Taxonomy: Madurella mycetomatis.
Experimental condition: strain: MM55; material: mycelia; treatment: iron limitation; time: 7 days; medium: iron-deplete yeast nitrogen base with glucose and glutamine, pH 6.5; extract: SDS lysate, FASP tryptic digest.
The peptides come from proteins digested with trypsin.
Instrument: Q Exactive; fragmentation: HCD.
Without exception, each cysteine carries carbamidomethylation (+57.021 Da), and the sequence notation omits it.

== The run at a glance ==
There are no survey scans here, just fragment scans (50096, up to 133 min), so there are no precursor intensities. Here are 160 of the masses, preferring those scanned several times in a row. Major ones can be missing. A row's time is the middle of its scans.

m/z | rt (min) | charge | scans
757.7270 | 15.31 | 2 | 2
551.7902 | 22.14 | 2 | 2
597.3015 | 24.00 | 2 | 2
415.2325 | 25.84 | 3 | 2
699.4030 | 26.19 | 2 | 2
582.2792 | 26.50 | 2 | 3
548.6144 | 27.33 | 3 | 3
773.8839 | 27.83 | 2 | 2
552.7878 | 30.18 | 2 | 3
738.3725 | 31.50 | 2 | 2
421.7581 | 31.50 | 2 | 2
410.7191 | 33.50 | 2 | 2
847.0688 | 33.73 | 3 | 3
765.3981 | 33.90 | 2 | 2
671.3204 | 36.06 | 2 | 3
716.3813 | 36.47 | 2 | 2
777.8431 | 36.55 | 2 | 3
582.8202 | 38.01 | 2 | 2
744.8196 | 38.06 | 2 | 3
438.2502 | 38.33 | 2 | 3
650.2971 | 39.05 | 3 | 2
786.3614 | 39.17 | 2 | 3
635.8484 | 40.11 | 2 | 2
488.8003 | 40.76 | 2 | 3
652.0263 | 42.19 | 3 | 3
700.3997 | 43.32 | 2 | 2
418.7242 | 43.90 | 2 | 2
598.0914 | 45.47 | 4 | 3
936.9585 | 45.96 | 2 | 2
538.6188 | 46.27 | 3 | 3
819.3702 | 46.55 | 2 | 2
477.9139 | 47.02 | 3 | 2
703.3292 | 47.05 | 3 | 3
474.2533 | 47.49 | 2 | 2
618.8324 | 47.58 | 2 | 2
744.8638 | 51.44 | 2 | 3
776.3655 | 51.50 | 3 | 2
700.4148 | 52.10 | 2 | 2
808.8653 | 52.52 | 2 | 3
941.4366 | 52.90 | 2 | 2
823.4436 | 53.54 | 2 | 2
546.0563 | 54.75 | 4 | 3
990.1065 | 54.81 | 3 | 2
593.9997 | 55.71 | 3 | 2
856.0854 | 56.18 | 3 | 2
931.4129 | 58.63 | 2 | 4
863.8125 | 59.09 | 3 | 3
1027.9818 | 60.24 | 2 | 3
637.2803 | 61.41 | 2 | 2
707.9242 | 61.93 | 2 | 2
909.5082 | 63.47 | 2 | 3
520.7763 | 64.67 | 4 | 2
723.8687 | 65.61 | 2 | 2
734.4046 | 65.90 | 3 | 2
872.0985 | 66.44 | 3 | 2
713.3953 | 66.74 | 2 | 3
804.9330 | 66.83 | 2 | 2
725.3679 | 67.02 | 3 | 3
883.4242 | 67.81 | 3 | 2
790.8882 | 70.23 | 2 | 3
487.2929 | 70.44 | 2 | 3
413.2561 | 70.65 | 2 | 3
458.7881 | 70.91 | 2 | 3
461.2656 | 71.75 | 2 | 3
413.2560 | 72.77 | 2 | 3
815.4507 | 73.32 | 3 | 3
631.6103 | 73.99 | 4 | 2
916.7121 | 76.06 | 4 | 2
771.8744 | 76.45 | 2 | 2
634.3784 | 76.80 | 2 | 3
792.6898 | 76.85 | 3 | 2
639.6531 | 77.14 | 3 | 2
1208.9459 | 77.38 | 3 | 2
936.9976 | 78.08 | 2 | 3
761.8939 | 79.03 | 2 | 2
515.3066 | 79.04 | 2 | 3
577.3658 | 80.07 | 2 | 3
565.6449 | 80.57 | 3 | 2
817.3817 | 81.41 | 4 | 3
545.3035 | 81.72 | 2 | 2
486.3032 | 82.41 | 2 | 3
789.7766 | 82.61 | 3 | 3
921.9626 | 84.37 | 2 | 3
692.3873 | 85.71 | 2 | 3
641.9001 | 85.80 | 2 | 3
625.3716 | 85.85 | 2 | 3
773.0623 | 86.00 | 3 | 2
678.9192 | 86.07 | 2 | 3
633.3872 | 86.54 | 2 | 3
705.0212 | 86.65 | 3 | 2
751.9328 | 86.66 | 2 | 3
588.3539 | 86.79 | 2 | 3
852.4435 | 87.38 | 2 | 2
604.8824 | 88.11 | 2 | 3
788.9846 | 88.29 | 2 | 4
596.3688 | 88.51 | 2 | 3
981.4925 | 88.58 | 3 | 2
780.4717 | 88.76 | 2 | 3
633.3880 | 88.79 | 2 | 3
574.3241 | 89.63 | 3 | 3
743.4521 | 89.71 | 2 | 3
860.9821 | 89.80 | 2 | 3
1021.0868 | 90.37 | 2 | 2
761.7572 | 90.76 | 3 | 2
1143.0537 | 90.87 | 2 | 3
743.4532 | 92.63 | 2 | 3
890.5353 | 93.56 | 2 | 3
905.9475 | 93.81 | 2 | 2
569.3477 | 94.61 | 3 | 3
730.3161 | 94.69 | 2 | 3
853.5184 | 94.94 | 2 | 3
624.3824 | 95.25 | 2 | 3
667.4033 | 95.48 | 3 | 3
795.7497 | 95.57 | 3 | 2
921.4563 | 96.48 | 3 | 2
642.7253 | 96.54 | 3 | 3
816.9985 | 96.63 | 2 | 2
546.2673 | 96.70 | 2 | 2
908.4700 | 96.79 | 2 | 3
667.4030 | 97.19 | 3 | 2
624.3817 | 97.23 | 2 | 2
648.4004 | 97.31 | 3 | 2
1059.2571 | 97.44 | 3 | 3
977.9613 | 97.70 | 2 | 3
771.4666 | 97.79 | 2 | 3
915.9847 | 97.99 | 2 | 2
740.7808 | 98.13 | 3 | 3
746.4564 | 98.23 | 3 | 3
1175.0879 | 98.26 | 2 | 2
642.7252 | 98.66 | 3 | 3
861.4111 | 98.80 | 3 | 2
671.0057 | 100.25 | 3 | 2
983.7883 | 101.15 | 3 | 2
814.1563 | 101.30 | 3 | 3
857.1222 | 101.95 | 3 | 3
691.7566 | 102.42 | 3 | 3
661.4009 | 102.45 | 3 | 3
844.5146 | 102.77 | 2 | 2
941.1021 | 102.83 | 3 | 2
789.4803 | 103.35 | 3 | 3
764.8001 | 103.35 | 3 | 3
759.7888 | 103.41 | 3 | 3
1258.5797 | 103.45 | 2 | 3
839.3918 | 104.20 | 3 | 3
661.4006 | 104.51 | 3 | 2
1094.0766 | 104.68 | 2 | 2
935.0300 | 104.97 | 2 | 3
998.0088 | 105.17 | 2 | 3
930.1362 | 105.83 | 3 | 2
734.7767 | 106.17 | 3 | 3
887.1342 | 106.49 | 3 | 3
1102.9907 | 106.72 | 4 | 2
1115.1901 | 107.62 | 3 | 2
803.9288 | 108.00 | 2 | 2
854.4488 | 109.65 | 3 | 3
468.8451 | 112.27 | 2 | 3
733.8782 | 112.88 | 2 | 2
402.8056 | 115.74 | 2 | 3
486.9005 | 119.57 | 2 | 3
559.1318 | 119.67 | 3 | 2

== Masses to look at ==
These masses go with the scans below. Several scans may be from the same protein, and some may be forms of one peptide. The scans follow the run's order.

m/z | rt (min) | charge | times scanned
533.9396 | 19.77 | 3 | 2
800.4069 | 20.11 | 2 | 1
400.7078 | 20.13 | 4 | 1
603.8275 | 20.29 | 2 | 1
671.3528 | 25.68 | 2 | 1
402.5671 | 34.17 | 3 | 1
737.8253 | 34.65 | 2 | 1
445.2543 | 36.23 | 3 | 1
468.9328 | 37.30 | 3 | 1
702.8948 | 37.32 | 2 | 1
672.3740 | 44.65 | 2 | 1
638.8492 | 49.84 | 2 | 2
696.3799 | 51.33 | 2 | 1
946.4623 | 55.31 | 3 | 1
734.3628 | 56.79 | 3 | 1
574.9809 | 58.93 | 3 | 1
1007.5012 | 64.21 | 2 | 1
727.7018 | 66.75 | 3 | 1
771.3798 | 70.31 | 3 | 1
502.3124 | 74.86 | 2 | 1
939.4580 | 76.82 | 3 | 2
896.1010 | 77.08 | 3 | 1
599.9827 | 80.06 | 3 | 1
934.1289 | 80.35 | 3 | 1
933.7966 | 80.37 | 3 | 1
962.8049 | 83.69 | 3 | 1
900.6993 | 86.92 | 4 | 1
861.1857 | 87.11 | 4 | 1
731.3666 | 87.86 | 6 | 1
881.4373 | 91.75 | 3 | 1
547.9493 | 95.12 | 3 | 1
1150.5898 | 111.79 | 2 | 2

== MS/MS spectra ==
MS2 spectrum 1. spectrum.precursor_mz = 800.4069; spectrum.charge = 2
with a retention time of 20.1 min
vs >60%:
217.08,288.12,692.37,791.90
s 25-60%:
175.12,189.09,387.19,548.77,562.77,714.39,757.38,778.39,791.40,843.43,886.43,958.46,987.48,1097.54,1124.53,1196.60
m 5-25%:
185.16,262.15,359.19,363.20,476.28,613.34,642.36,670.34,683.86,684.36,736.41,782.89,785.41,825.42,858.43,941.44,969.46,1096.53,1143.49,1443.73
Rank 1: SEAVVRDETHLTSR
Confidence: 99%
Matched peaks:
175.12: y1
189.09: a2
217.08: b2
262.15: y2
288.12: b3
359.19: a4
363.20: y3
387.19: b4
476.28: y4
562.77: b10^2
613.34: y5
642.36: b6
683.86: y12-17^2
684.36: y12-17^2 iso1
692.37: y12^2
714.39: y6
757.38: b7
791.40: precursor-18^2
791.90: precursor-17^2
825.42: y7-18
843.43: y7
858.43: a8
886.43: b8
958.46: y8
969.46: b9-18
987.48: b9
1097.54: y9-17
1124.53: b10
1196.60: y10-17

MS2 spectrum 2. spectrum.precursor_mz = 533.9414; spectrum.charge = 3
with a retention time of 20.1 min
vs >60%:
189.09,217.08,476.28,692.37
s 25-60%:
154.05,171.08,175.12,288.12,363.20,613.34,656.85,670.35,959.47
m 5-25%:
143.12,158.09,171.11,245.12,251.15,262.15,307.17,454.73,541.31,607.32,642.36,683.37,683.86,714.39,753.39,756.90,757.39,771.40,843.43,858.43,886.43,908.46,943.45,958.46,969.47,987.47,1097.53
Same neutral mass as scan 1, at another charge and at about the same time. Shared peaks include that scan's y2, y3, y4, y5, y6, y7, y8 and y12^2.
Rank 1: SEAVVRDETHLTSR
Confidence: 99%
Matched peaks:
143.12: AV-28 internal
158.09: y1-17
171.11: AV internal
175.12: y1
189.09: a2
217.08: b2
245.12: y2-17
251.15: HL internal
262.15: y2
288.12: b3
307.17: y5^2
363.20: y3
476.28: y4
607.32: y10^2
613.34: y5
642.36: b6
656.85: y11^2
683.37: y12-18^2
683.86: y12-17^2
692.37: y12^2
714.39: y6
756.90: y13^2
757.39: b7
843.43: y7
858.43: a8
886.43: b8
958.46: y8
959.47: a9
969.47: b9-18
987.47: b9
1097.53: y9-17

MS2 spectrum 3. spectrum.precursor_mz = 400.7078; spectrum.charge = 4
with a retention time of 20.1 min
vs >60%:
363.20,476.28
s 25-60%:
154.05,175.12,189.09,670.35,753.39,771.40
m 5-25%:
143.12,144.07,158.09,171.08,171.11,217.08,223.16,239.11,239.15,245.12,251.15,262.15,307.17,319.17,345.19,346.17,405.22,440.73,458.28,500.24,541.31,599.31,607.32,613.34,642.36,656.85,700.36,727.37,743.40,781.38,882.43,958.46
Same neutral mass as scan 2, in a different charge state and at about the same time. Shared peaks include that scan's y2, y3, y4, y5, y5^2, y8, y10^2 and y11^2.
Rank 1: SEAVVRDETHLTSR
Confidence: 99%
Matched peaks:
143.12: AV-28 internal
158.09: y1-17
171.11: AV internal
175.12: y1
189.09: a2
217.08: b2
223.16: HL-28 internal
239.11: TH internal
245.12: y2-17
251.15: HL internal
262.15: y2
307.17: y5^2
345.19: y3-18
346.17: y3-17
363.20: y3
405.22: y10^3
458.28: y4-18
476.28: y4
500.24: VRDE internal
607.32: y10^2
613.34: y5
642.36: b6
656.85: y11^2
958.46: y8

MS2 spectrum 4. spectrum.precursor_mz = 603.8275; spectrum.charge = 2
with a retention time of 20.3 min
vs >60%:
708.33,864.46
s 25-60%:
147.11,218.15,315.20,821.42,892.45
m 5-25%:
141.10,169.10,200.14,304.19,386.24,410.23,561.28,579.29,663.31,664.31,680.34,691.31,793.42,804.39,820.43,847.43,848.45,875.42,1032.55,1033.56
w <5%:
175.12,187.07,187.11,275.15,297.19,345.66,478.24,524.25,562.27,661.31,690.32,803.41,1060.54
Rank 1: RYSATEIAPAK
Confidence: 99%
Matched peaks:
141.10: AP-28 internal
147.11: y1
169.10: AP internal
200.14: y2-18
218.15: y2
297.19: y3-18
315.20: y3
345.66: b6-18^2
386.24: y4
478.24: b4
561.28: b5-18
579.29: b5
680.34: a6
690.32: b6-18
691.31: b6-17
708.33: b6
793.42: a7
803.41: b7-18
804.39: b7-17
821.42: b7
864.46: a8
875.42: b8-17
892.45: b8
1032.55: a10
1060.54: b10

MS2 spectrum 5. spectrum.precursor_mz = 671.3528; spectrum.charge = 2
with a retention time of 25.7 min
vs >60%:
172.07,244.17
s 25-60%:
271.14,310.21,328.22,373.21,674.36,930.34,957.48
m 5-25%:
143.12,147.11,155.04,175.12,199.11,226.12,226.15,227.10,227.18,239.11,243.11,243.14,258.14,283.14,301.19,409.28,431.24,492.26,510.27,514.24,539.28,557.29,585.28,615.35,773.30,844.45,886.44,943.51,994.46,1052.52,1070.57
Rank 1: GNVLATQFHPEK via the M+1 peak
Confidence: 99%
Matched peaks:
147.11: y1
155.04: b2-17
172.07: b2
199.11: PE-28 internal
227.10: PE internal
243.14: a3
258.14: y2-18
271.14: b3
373.21: y3
492.26: y4-18
510.27: y4
514.24: TQFH internal
539.28: b6-17
886.44: y7
957.48: y8
1070.57: y9

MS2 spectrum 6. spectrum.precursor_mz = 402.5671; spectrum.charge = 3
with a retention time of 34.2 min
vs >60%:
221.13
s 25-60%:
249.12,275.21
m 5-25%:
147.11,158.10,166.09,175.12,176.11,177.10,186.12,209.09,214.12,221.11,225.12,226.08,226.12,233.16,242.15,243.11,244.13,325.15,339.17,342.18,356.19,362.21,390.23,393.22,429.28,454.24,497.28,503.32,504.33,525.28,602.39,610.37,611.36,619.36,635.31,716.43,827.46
Rank 1: TFLQNVIDKK
Confidence: 99%
Matched peaks:
147.11: y1
186.12: NV-28 internal
214.12: NV internal
221.13: a2
242.15: LQ internal
243.11: QN internal
244.13: DK internal
249.12: b2
275.21: y2
342.18: QNV internal
356.19: LQN internal
362.21: b3
390.23: y3
503.32: y4
602.39: y5
716.43: y6
827.46: y7-17

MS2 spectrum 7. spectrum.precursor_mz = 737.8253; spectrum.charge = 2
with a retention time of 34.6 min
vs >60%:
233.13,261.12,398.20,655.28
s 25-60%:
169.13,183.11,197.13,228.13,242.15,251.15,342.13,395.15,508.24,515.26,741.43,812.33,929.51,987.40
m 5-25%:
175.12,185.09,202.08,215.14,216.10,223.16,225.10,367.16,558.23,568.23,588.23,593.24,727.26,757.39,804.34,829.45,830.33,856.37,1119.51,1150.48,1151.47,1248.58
Rank 1: INPYMSNPCHIE
Confidence: 99%
Matched peaks:
228.13: b2
395.15: PCH internal
398.20: y3
508.24: PCHI internal
558.23: y4
655.28: y5
856.37: y7
987.40: y8
1150.48: y9
1151.47: y9 iso1

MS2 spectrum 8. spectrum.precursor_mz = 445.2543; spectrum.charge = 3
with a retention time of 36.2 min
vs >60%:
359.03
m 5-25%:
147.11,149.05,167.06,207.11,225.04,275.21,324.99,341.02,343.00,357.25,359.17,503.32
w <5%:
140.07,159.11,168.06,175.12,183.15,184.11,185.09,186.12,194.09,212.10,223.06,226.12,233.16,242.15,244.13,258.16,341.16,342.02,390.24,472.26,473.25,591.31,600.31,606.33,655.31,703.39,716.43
Against scan 6, this peptide measures about 128.06 Da heavier. Shared peaks include that scan's y1, y2, y3, y4 and y6.
Rank 1: QTFLQNVIDKK
Confidence: 99%
Matched peaks:
147.11: y1
212.10: b2-18
275.21: y2
359.17: b3-18
390.24: y3
472.26: b4-18
503.32: y4
600.31: b5-18
716.43: y6

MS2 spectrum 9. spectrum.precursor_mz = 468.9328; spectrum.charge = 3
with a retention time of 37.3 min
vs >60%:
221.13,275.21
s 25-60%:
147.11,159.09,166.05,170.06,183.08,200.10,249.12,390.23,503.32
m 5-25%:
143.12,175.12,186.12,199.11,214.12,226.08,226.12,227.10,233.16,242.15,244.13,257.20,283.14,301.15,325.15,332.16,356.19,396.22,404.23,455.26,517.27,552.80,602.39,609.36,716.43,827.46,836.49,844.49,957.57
Relative to scan 8, the neutral mass is about 71.04 Da heavier. The peaks in common include scan 8's y1, y2, y3, y4 and y6.
Rank 1: AQTFLQNVIDKK
Confidence: 99%
Matched peaks:
147.11: y1
183.08: b2-17
200.10: b2
257.20: y2-18
275.21: y2
283.14: b3-18
301.15: b3
356.19: LQN internal
390.23: y3
455.26: LQNV internal
503.32: y4
602.39: y5
716.43: y6
827.46: y7-17
844.49: y7
957.57: y8

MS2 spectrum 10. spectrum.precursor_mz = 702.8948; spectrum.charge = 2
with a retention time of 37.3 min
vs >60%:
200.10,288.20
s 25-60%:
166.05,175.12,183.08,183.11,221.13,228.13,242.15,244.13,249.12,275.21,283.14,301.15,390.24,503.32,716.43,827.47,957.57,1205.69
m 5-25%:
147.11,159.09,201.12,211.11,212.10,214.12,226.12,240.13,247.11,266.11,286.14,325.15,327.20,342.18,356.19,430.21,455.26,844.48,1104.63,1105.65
The same neutral mass as scan 9, in a different charge state and at about the same time. Recurring here: that scan's b3, y1, y2, y3, y4, y6, y7 and y8.
Rank 1: AQTFLQNVIDKK
Confidence: 99%
Matched peaks:
147.11: y1
183.08: b2-17
200.10: b2
214.12: NV internal
221.13: TF-28 internal
242.15: LQ internal
244.13: DK internal
249.12: TF internal
275.21: y2
283.14: b3-18
301.15: b3
327.20: NVI internal
342.18: QNV internal
356.19: LQN internal
390.24: y3
430.21: b4-18
455.26: LQNV internal
503.32: y4
716.43: y6
827.47: y7-17
844.48: y7
957.57: y8
1104.63: y9
1205.69: y10

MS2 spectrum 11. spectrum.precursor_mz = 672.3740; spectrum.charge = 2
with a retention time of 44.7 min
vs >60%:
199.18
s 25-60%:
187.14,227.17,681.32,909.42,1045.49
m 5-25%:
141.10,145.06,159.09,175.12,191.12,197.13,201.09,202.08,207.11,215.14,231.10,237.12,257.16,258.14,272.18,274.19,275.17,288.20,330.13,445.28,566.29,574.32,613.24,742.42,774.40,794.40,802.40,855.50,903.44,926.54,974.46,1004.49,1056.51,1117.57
Rank 1: LILTEAEEAVQK
Confidence: 99%
Matched peaks:
199.18: a2
227.17: b2
257.16: y2-18
258.14: y2-17
275.17: y2
330.13: EAE internal
445.28: y4
574.32: y5
774.40: y7
903.44: y8
1004.49: y9
1117.57: y10

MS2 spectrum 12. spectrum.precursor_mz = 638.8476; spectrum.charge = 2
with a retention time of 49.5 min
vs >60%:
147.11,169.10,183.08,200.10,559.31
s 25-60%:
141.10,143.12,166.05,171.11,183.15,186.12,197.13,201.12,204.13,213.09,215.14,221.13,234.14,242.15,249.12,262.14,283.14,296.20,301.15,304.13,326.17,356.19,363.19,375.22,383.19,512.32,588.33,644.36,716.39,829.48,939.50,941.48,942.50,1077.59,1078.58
Relative to scan 10, the neutral mass is about 128.09 Da lighter. Recurring here: scan 10's b2, b3 and y1. Moved by the same mass: that scan's y3 to 262.14 (y2 here), y4 to 375.22 (y3 here), y6 to 588.33 (y5 here), y7 to 716.39 (y6 here), y8 to 829.48 (y7 here).
Rank 1: AQTFLQNVIDK
Confidence: 99%
Matched peaks:
147.11: y1
183.08: b2-17
200.10: b2
262.14: y2
283.14: b3-18
301.15: b3
356.19: LQN internal
375.22: y3
588.33: y5
716.39: y6
829.48: y7
1077.59: y9

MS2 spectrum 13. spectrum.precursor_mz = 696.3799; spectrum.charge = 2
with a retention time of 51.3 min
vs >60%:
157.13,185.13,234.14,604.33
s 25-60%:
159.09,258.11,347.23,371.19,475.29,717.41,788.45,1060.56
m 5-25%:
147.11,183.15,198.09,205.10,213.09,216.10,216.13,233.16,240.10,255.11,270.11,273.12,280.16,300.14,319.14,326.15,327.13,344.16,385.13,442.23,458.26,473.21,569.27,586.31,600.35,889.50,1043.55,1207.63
Rank 1: ALFGNTAIEQISK
Confidence: 99%
Matched peaks:
147.11: y1
157.13: a2
185.13: b2
198.09: NT-18 internal
205.10: FG internal
216.10: NT internal
216.13: y2-18
234.14: y2
240.10: EQ-18 internal
255.11: GNT-18 internal
258.11: EQ internal
273.12: GNT internal
319.14: FGN internal
344.16: GNTA internal
347.23: y3
371.19: IEQ internal
442.23: AIEQ internal
458.26: y4-17
475.29: y4
586.31: y5-18
604.33: y5
717.41: y6
788.45: y7
889.50: y8
1043.55: y10-17
1060.56: y10
1207.63: y11

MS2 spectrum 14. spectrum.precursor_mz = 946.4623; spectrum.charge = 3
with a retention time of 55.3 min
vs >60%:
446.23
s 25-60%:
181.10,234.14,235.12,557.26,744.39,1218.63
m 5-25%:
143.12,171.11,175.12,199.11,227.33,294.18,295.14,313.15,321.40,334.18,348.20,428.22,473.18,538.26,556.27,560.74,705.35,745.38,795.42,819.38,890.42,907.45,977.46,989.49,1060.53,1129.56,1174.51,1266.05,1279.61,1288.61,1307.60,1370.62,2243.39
Rank 1: AVPHIGWNNASCPTNPTLYGLQPDSK
Confidence: 90%
Matched peaks:
143.12: a2
171.11: b2
181.10: PT-18 internal
199.11: PT internal
234.14: y2
235.12: PH internal
295.14: PTN-18 internal
313.15: PTN internal
348.20: PHI internal
428.22: y4-18
446.23: y4
473.18: CPTN internal
556.27: y5-18
557.26: y5-17
744.39: y7
890.42: y8-17
907.45: y8
989.49: b9
1060.53: b10
1129.56: b11-18
1218.63: y11
1307.60: b12

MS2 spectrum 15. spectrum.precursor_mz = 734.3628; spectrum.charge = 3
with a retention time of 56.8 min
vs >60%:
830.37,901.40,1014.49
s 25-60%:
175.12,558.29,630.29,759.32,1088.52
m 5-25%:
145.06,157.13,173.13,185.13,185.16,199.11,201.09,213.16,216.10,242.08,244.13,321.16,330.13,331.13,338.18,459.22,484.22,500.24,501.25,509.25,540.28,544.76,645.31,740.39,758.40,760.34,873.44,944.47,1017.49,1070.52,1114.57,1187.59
Rank 1: SGADKVSIGSDAVLAAEEYYR
Confidence: 99%
Matched peaks:
145.06: b2
157.13: LA-28 internal
175.12: y1
185.13: LA internal
185.16: VL-28 internal
201.09: AE internal
213.16: VL internal
216.10: b3
244.13: DK internal
321.16: y2-17
330.13: AEE internal
331.13: b4
338.18: y2
459.22: b5
484.22: y3-17
500.24: b11-18^2
501.25: y3
509.25: b11^2
540.28: b6-18
544.76: b12^2
558.29: b6
630.29: y4
645.31: b7
740.39: b8-18
758.40: b8
759.32: y5
830.37: y6
901.40: y7
1014.49: y8
1017.49: b11
1070.52: b12-18
1088.52: b12
1187.59: b13

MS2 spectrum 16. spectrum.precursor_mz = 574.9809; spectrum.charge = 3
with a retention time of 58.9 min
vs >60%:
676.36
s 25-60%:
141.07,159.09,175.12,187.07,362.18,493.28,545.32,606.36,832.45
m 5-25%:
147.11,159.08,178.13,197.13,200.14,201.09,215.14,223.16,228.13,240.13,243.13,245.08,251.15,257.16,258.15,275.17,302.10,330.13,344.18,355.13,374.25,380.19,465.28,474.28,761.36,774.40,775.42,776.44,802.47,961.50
Relative to scan 11, this peptide measures about 379.19 Da heavier. Recurring here: scan 11's y2 and y7. Moved by the same mass: that scan's b2 to 606.36 (b5 here).
Rank 1: HIELILTEAEEAVQK
Confidence: 99%
Matched peaks:
147.11: y1
223.16: a2
251.15: b2
257.16: y2-18
258.15: y2-17
275.17: y2
330.13: EAE internal
362.18: b3-18
374.25: y3
380.19: b3
465.28: a4
493.28: b4
606.36: b5
774.40: y7
802.47: b7-18

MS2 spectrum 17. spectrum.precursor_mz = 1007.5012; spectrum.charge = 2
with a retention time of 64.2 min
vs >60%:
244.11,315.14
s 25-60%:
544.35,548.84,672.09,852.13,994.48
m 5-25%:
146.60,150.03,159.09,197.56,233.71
Rank 1: GWAVATGTYGEETFVGAVAK
Confidence: 60%
Matched peaks:
159.09: immonium W
244.11: b2
315.14: b3
544.35: y6

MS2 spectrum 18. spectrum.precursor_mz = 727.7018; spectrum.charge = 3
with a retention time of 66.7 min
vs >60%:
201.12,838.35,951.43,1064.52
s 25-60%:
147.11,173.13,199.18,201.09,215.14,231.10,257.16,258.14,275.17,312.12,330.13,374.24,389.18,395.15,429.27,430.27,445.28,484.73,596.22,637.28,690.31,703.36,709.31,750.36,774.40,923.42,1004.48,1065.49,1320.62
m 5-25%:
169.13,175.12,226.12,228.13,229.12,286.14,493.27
Against scan 16, this peptide measures about 458.16 Da heavier. The peaks in common include scan 16's y1, y2, y3 and y7. Shifted by that mass: scan 16's b2 to 709.31 (b6 here), b3 to 838.35 (b7 here), b4 to 951.43 (b8 here), b5 to 1064.52 (b9 here).
Rank 1: SNPCHIELILTEAEEAVQK
Confidence: 99%
Matched peaks:
147.11: y1
201.09: EA internal
215.14: LT internal
228.13: VQ internal
231.10: TE internal
257.16: y2-18
258.14: y2-17
275.17: y2
312.12: EAE-18 internal
330.13: EAE internal
374.24: y3
395.15: PCH internal
445.28: y4
493.27: HIEL internal
596.22: b5
637.28: PCHIE internal
703.36: y6
709.31: b6
750.36: PCHIEL internal
774.40: y7
838.35: b7
951.43: b8
1004.48: y9
1064.52: b9

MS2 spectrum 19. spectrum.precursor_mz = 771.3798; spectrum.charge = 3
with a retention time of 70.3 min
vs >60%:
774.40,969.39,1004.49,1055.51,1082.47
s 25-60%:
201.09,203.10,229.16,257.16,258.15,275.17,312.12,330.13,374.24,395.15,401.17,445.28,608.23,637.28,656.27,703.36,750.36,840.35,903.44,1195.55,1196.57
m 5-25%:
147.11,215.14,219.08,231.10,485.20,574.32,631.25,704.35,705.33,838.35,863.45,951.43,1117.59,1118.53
Compared with scan 18, the neutral mass is about 131.03 Da heavier. Shared peaks include that scan's y1, y2, y3, y4, y6, y7 and y9. Shifted by that mass: that scan's b6 to 840.35 (b7 here), b7 to 969.39 (b8 here), b8 to 1082.47 (b9 here), b9 to 1195.55 (b10 here).
Rank 1: MSNPCHIELILTEAEEAVQK
Confidence: 99%
Matched peaks:
147.11: y1
201.09: EA internal
203.10: TE-28 internal
215.14: LT internal
219.08: b2
231.10: TE internal
257.16: y2-18
258.15: y2-17
275.17: y2
312.12: EAE-18 internal
330.13: EAE internal
374.24: y3
395.15: PCH internal
401.17: AEEA internal
445.28: y4
485.20: b8^2
574.32: y5
637.28: PCHIE internal
703.36: y6
750.36: PCHIEL internal
774.40: y7
840.35: b7
903.44: y8
969.39: b8
1004.49: y9
1082.47: b9
1117.59: y10
1195.55: b10

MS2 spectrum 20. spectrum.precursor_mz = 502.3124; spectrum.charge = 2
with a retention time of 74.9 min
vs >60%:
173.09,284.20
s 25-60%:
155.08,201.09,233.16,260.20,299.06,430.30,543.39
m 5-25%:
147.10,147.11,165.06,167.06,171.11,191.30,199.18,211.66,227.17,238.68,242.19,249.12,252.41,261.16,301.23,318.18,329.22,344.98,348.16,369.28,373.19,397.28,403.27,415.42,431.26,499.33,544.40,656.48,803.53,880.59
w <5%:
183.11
Rank 1: AEFLLGLLK
Confidence: 99%
Matched peaks:
147.11: y1
171.11: LG internal
173.09: a2
199.18: LL-28 internal
201.09: b2
227.17: LL internal
233.16: FL-28 internal
242.19: y2-18
260.20: y2
261.16: FL internal
284.20: LLG internal
348.16: b3
397.28: LLGL internal
430.30: y4
431.26: FLLG internal
543.39: y5
803.53: y7

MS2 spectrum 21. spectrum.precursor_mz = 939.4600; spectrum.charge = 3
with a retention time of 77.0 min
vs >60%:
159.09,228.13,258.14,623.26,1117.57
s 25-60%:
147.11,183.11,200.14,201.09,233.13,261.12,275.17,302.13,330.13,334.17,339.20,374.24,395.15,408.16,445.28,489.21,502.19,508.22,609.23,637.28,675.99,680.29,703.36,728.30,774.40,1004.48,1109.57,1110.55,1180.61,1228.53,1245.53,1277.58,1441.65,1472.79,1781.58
Rank 1: INPYM[+15.9949]SNPCHIELILTEAEEAVQK via the M+1 peak
Confidence: 90%
Matched peaks:
147.11: y1
200.14: a2
228.13: b2
258.14: y2-17
275.17: y2
302.13: TEA internal
330.13: EAE internal
374.24: y3
408.16: PYM[+15.9949] internal
445.28: y4
609.23: PYM[+15.9949]SN internal
637.28: PCHIE internal
703.36: y6
728.30: b12-17^2
774.40: y7
1117.57: y10
1472.79: y13

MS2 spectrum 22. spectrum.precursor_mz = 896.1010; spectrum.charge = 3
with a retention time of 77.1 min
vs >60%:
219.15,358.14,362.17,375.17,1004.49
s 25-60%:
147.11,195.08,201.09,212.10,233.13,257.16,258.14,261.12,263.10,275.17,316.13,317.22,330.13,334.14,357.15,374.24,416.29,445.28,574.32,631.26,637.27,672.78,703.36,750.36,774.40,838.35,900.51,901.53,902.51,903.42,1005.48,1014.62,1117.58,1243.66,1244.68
Against scan 19, this peptide measures about 374.16 Da heavier. Shared peaks include scan 19's y2, y3, y4, y5, y6, y7, y9 and y10.
Rank 1: NPYMSNPCHIELILTEAEEAVQK
Confidence: 99%
Matched peaks:
147.11: y1
195.08: b2-17
201.09: EA internal
212.10: b2
233.13: PY-28 internal
257.16: y2-18
258.14: y2-17
261.12: PY internal
275.17: y2
330.13: EAE internal
357.15: b3-18
358.14: b3-17
374.24: y3
375.17: b3
445.28: y4
574.32: y5
637.27: PCHIE internal
703.36: y6
750.36: PCHIEL internal
774.40: y7
1004.49: y9
1117.58: y10

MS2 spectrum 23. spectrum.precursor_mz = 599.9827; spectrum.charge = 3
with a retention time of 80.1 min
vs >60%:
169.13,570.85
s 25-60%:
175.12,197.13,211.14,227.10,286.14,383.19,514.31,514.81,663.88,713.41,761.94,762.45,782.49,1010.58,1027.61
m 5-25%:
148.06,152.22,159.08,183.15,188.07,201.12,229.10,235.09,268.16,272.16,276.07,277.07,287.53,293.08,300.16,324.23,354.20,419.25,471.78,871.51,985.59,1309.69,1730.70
Rank 1: DCPVADLPMLEILRR
Confidence: 90%
Matched peaks:
175.12: y1
268.16: PVA internal
276.07: b2
286.14: VAD internal
300.16: ADL internal
383.19: PVAD internal
514.31: y8^2
570.85: y9^2
663.88: y11^2
713.41: y12^2
761.94: y13^2
762.45: y13^2 iso1
782.49: y6-17
1010.58: y8-17
1027.61: y8

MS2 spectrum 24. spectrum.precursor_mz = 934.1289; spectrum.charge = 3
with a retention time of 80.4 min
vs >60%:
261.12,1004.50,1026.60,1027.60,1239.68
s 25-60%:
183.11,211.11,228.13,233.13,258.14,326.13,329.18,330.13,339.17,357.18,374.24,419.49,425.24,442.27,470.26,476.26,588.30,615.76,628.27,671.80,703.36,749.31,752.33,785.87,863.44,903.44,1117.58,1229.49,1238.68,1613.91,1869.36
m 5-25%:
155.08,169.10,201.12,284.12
Rank 1: INPYMSNPCHIELILTEAEEAVQK via the M+1 peak
Confidence: 90%
Matched peaks:
211.11: b2-17
228.13: b2
258.14: y2-17
374.24: y3
703.36: y6
903.44: y8
1004.50: y9
1117.58: y10

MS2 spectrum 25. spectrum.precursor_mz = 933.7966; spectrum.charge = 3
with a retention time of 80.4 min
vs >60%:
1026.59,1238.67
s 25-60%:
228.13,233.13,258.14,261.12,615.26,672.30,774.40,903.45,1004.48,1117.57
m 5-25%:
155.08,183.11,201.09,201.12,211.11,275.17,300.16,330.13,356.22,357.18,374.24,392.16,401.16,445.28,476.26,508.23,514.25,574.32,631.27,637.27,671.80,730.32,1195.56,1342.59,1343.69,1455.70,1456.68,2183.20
Compared with scan 22, this peptide measures about 113.09 Da heavier. Recurring here: that scan's y2, y3, y4, y5, y7, y9 and y10.
Rank 1: INPYMSNPCHIELILTEAEEAVQK
Confidence: 90%
Matched peaks:
211.11: b2-17
228.13: b2
258.14: y2-17
275.17: y2
300.16: EAV internal
330.13: EAE internal
356.22: IEL internal
374.24: y3
392.16: PYM internal
401.16: AEEA internal
445.28: y4
574.32: y5
637.27: PCHIE internal
774.40: y7
903.45: y8
1004.48: y9
1117.57: y10

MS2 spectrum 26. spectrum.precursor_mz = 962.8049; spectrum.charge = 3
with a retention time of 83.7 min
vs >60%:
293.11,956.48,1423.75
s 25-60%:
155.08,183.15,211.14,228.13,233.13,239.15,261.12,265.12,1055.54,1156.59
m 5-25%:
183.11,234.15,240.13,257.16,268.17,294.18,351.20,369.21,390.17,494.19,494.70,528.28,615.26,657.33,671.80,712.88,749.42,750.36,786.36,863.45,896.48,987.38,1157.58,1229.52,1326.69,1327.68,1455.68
Rank 1: unknown

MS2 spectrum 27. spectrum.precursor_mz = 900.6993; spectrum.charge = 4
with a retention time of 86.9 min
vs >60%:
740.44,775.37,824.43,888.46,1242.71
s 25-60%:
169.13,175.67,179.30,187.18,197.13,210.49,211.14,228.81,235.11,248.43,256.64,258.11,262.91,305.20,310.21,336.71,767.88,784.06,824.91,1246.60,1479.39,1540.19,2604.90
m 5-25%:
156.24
Rank 1: IPVIASSGAGNPGHFLEVFQETTTDAALGAGMFHR via the M+1 peak
Confidence: 60%
Matched peaks:
211.14: b2
258.11: DAA internal
310.21: b3
775.37: y7
824.43: b17^2
1246.60: y12

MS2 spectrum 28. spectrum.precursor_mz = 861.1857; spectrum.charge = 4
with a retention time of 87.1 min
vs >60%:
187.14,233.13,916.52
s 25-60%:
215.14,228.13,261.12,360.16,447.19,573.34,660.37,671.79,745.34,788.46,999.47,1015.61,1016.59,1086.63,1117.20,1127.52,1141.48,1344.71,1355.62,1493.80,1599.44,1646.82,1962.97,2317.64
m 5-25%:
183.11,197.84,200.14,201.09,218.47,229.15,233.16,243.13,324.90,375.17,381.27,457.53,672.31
Rank 1: INPYMSNPCHIELILTEAEEAVQKSEAVVR via the M+1 peak
Confidence: 90%
Matched peaks:
200.14: a2
228.13: b2
573.34: y5
660.37: y6
788.46: y7
916.52: y8
1015.61: y9
1086.63: y10
1344.71: y12

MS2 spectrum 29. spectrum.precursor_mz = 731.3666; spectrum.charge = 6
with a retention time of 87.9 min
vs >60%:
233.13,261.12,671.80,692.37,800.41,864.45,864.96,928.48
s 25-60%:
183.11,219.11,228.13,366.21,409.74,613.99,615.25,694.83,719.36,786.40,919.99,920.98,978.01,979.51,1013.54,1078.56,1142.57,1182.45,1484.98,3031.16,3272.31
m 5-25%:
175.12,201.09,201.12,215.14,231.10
Rank 1: INPYMSNPCHIELILTEAEEAVQKSEAVVRDETHLTSR via the M+3 peak
Confidence: 55%
Matched peaks:
175.12: y1
228.13: b2
692.37: y12^2
800.41: y14^2
864.45: y15^2
919.99: y16-17^2
928.48: y16^2
978.01: y17^2
1013.54: y18^2
1142.57: y20^2

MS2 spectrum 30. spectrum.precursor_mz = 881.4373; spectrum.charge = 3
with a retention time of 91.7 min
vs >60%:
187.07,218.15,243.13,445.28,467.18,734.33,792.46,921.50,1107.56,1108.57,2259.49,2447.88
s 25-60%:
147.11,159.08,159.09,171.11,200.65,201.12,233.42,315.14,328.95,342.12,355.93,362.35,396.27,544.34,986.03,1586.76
Rank 1: GELESLGWAVATGTYGEETFVGAVAK
Confidence: 90%
Matched peaks:
147.11: y1
159.08: a2
159.09: immonium W
171.11: LG internal
187.07: b2
201.12: y2-17
218.15: y2
243.13: EL internal
315.14: GWA internal
445.28: y5
544.34: y6
792.46: y8
921.50: y9
1107.56: y11
1108.57: y11 iso1

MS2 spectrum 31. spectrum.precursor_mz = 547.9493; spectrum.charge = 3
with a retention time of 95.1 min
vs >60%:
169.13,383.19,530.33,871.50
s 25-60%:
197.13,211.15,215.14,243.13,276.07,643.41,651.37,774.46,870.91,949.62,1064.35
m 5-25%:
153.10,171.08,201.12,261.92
Rank 1: DCPVADLPMLEILR
Confidence: 90%
Matched peaks:
276.07: b2
383.19: PVAD internal
530.33: y4
643.41: y5
774.46: y6
871.50: y7

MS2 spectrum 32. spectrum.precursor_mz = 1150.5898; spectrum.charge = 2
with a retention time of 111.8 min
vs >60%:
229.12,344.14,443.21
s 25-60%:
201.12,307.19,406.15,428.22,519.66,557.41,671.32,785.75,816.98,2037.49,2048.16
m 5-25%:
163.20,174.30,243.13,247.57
Rank 1: DLDVVELTQAVEAMGAGEILLN
Confidence: 60%
Matched peaks:
201.12: a2
229.12: b2
243.13: EL internal
344.14: b3
428.22: QAVE internal
443.21: b4
671.32: b6

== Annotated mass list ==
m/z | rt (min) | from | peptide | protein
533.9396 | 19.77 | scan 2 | SEAVVRDETHLTSR | Large ribosomal subunit protein uL22 (A0A175W5M6)
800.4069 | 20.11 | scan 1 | SEAVVRDETHLTSR | Large ribosomal subunit protein uL22 (A0A175W5M6)
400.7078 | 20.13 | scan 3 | SEAVVRDETHLTSR | Large ribosomal subunit protein uL22 (A0A175W5M6)
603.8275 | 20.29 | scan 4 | RYSATEIAPAK | Large ribosomal subunit protein uL22 (A0A175W5M6)
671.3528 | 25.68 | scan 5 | GNVLATQFHPEK via the M+1 peak | Imidazole glycerol phosphate synthase hisHF (A0A175W7I4)
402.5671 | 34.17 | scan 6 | TFLQNVIDKK | Large ribosomal subunit protein uL22 (A0A175W5M6)
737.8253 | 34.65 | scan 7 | INPYMSNPCHIE | Large ribosomal subunit protein uL22 (A0A175W5M6)
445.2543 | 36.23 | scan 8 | QTFLQNVIDKK | Large ribosomal subunit protein uL22 (A0A175W5M6)
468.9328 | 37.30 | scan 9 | AQTFLQNVIDKK | Large ribosomal subunit protein uL22 (A0A175W5M6)
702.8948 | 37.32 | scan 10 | AQTFLQNVIDKK | Large ribosomal subunit protein uL22 (A0A175W5M6)
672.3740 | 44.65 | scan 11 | LILTEAEEAVQK | Large ribosomal subunit protein uL22 (A0A175W5M6)
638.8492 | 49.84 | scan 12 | AQTFLQNVIDK | Large ribosomal subunit protein uL22 (A0A175W5M6)
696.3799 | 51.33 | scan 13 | ALFGNTAIEQISK | Imidazole glycerol phosphate synthase hisHF (A0A175W7I4)
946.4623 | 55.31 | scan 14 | AVPHIGWNNASCPTNPTLYGLQPDSK | Imidazole glycerol phosphate synthase hisHF (A0A175W7I4)
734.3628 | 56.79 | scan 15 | SGADKVSIGSDAVLAAEEYYR | Imidazole glycerol phosphate synthase hisHF (A0A175W7I4)
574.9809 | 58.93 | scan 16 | HIELILTEAEEAVQK | Large ribosomal subunit protein uL22 (A0A175W5M6)
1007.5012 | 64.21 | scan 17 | GWAVATGTYGEETFVGAVAK (uncertain) | Imidazole glycerol phosphate synthase hisHF (A0A175W7I4), if the peptide is right
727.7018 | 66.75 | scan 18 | SNPCHIELILTEAEEAVQK | Large ribosomal subunit protein uL22 (A0A175W5M6)
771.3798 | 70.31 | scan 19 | MSNPCHIELILTEAEEAVQK | Large ribosomal subunit protein uL22 (A0A175W5M6)
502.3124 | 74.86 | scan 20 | AEFLLGLLK | Large ribosomal subunit protein uL22 (A0A175W5M6)
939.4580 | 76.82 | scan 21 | INPYM[+15.9949]SNPCHIELILTEAEEAVQK via the M+1 peak | Large ribosomal subunit protein uL22 (A0A175W5M6)
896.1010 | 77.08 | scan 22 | NPYMSNPCHIELILTEAEEAVQK | Large ribosomal subunit protein uL22 (A0A175W5M6)
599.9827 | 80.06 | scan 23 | DCPVADLPMLEILRR | Imidazole glycerol phosphate synthase hisHF (A0A175W7I4)
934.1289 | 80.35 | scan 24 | INPYMSNPCHIELILTEAEEAVQK via the M+1 peak | Large ribosomal subunit protein uL22 (A0A175W5M6)
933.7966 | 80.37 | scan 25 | INPYMSNPCHIELILTEAEEAVQK | Large ribosomal subunit protein uL22 (A0A175W5M6)
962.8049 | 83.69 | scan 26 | unknown | -
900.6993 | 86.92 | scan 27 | IPVIASSGAGNPGHFLEVFQETTTDAALGAGMFHR via the M+1 peak (uncertain) | Imidazole glycerol phosphate synthase hisHF (A0A175W7I4), if the peptide is right
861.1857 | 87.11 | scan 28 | INPYMSNPCHIELILTEAEEAVQKSEAVVR via the M+1 peak | Large ribosomal subunit protein uL22 (A0A175W5M6)
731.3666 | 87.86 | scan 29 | INPYMSNPCHIELILTEAEEAVQKSEAVVRDETHLTSR via the M+3 peak (uncertain) | Large ribosomal subunit protein uL22 (A0A175W5M6), if the peptide is right
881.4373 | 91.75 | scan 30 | GELESLGWAVATGTYGEETFVGAVAK | Imidazole glycerol phosphate synthase hisHF (A0A175W7I4)
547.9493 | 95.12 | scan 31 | DCPVADLPMLEILR | Imidazole glycerol phosphate synthase hisHF (A0A175W7I4)
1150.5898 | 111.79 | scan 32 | DLDVVELTQAVEAMGAGEILLN (uncertain) | Imidazole glycerol phosphate synthase hisHF (A0A175W7I4), if the peptide is right

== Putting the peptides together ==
- Scans 1, 2, 3, 4, 6, 7, 8, 9, 10, 11, 12, 16, 18, 19, 20, 21, 22, 24, 25 and 28: 15 peptides of Large ribosomal subunit protein uL22 (MMYC01_204775, A0A175W5M6). These scans cover residues 26-36, 67-78, 111-119 and 159-196 of its 209 residues. Scan 29 may belong here too.
- Scans 5, 13, 14, 15, 23, 30 and 31: 7 peptides of Imidazole glycerol phosphate synthase hisHF (MMYC01_205218, A0A175W7I4). These scans cover residues 116-141, 155-192, 302-316, 354-374 and 378-390 of its 552 residues. Scans 17, 27 and 32 may belong here too.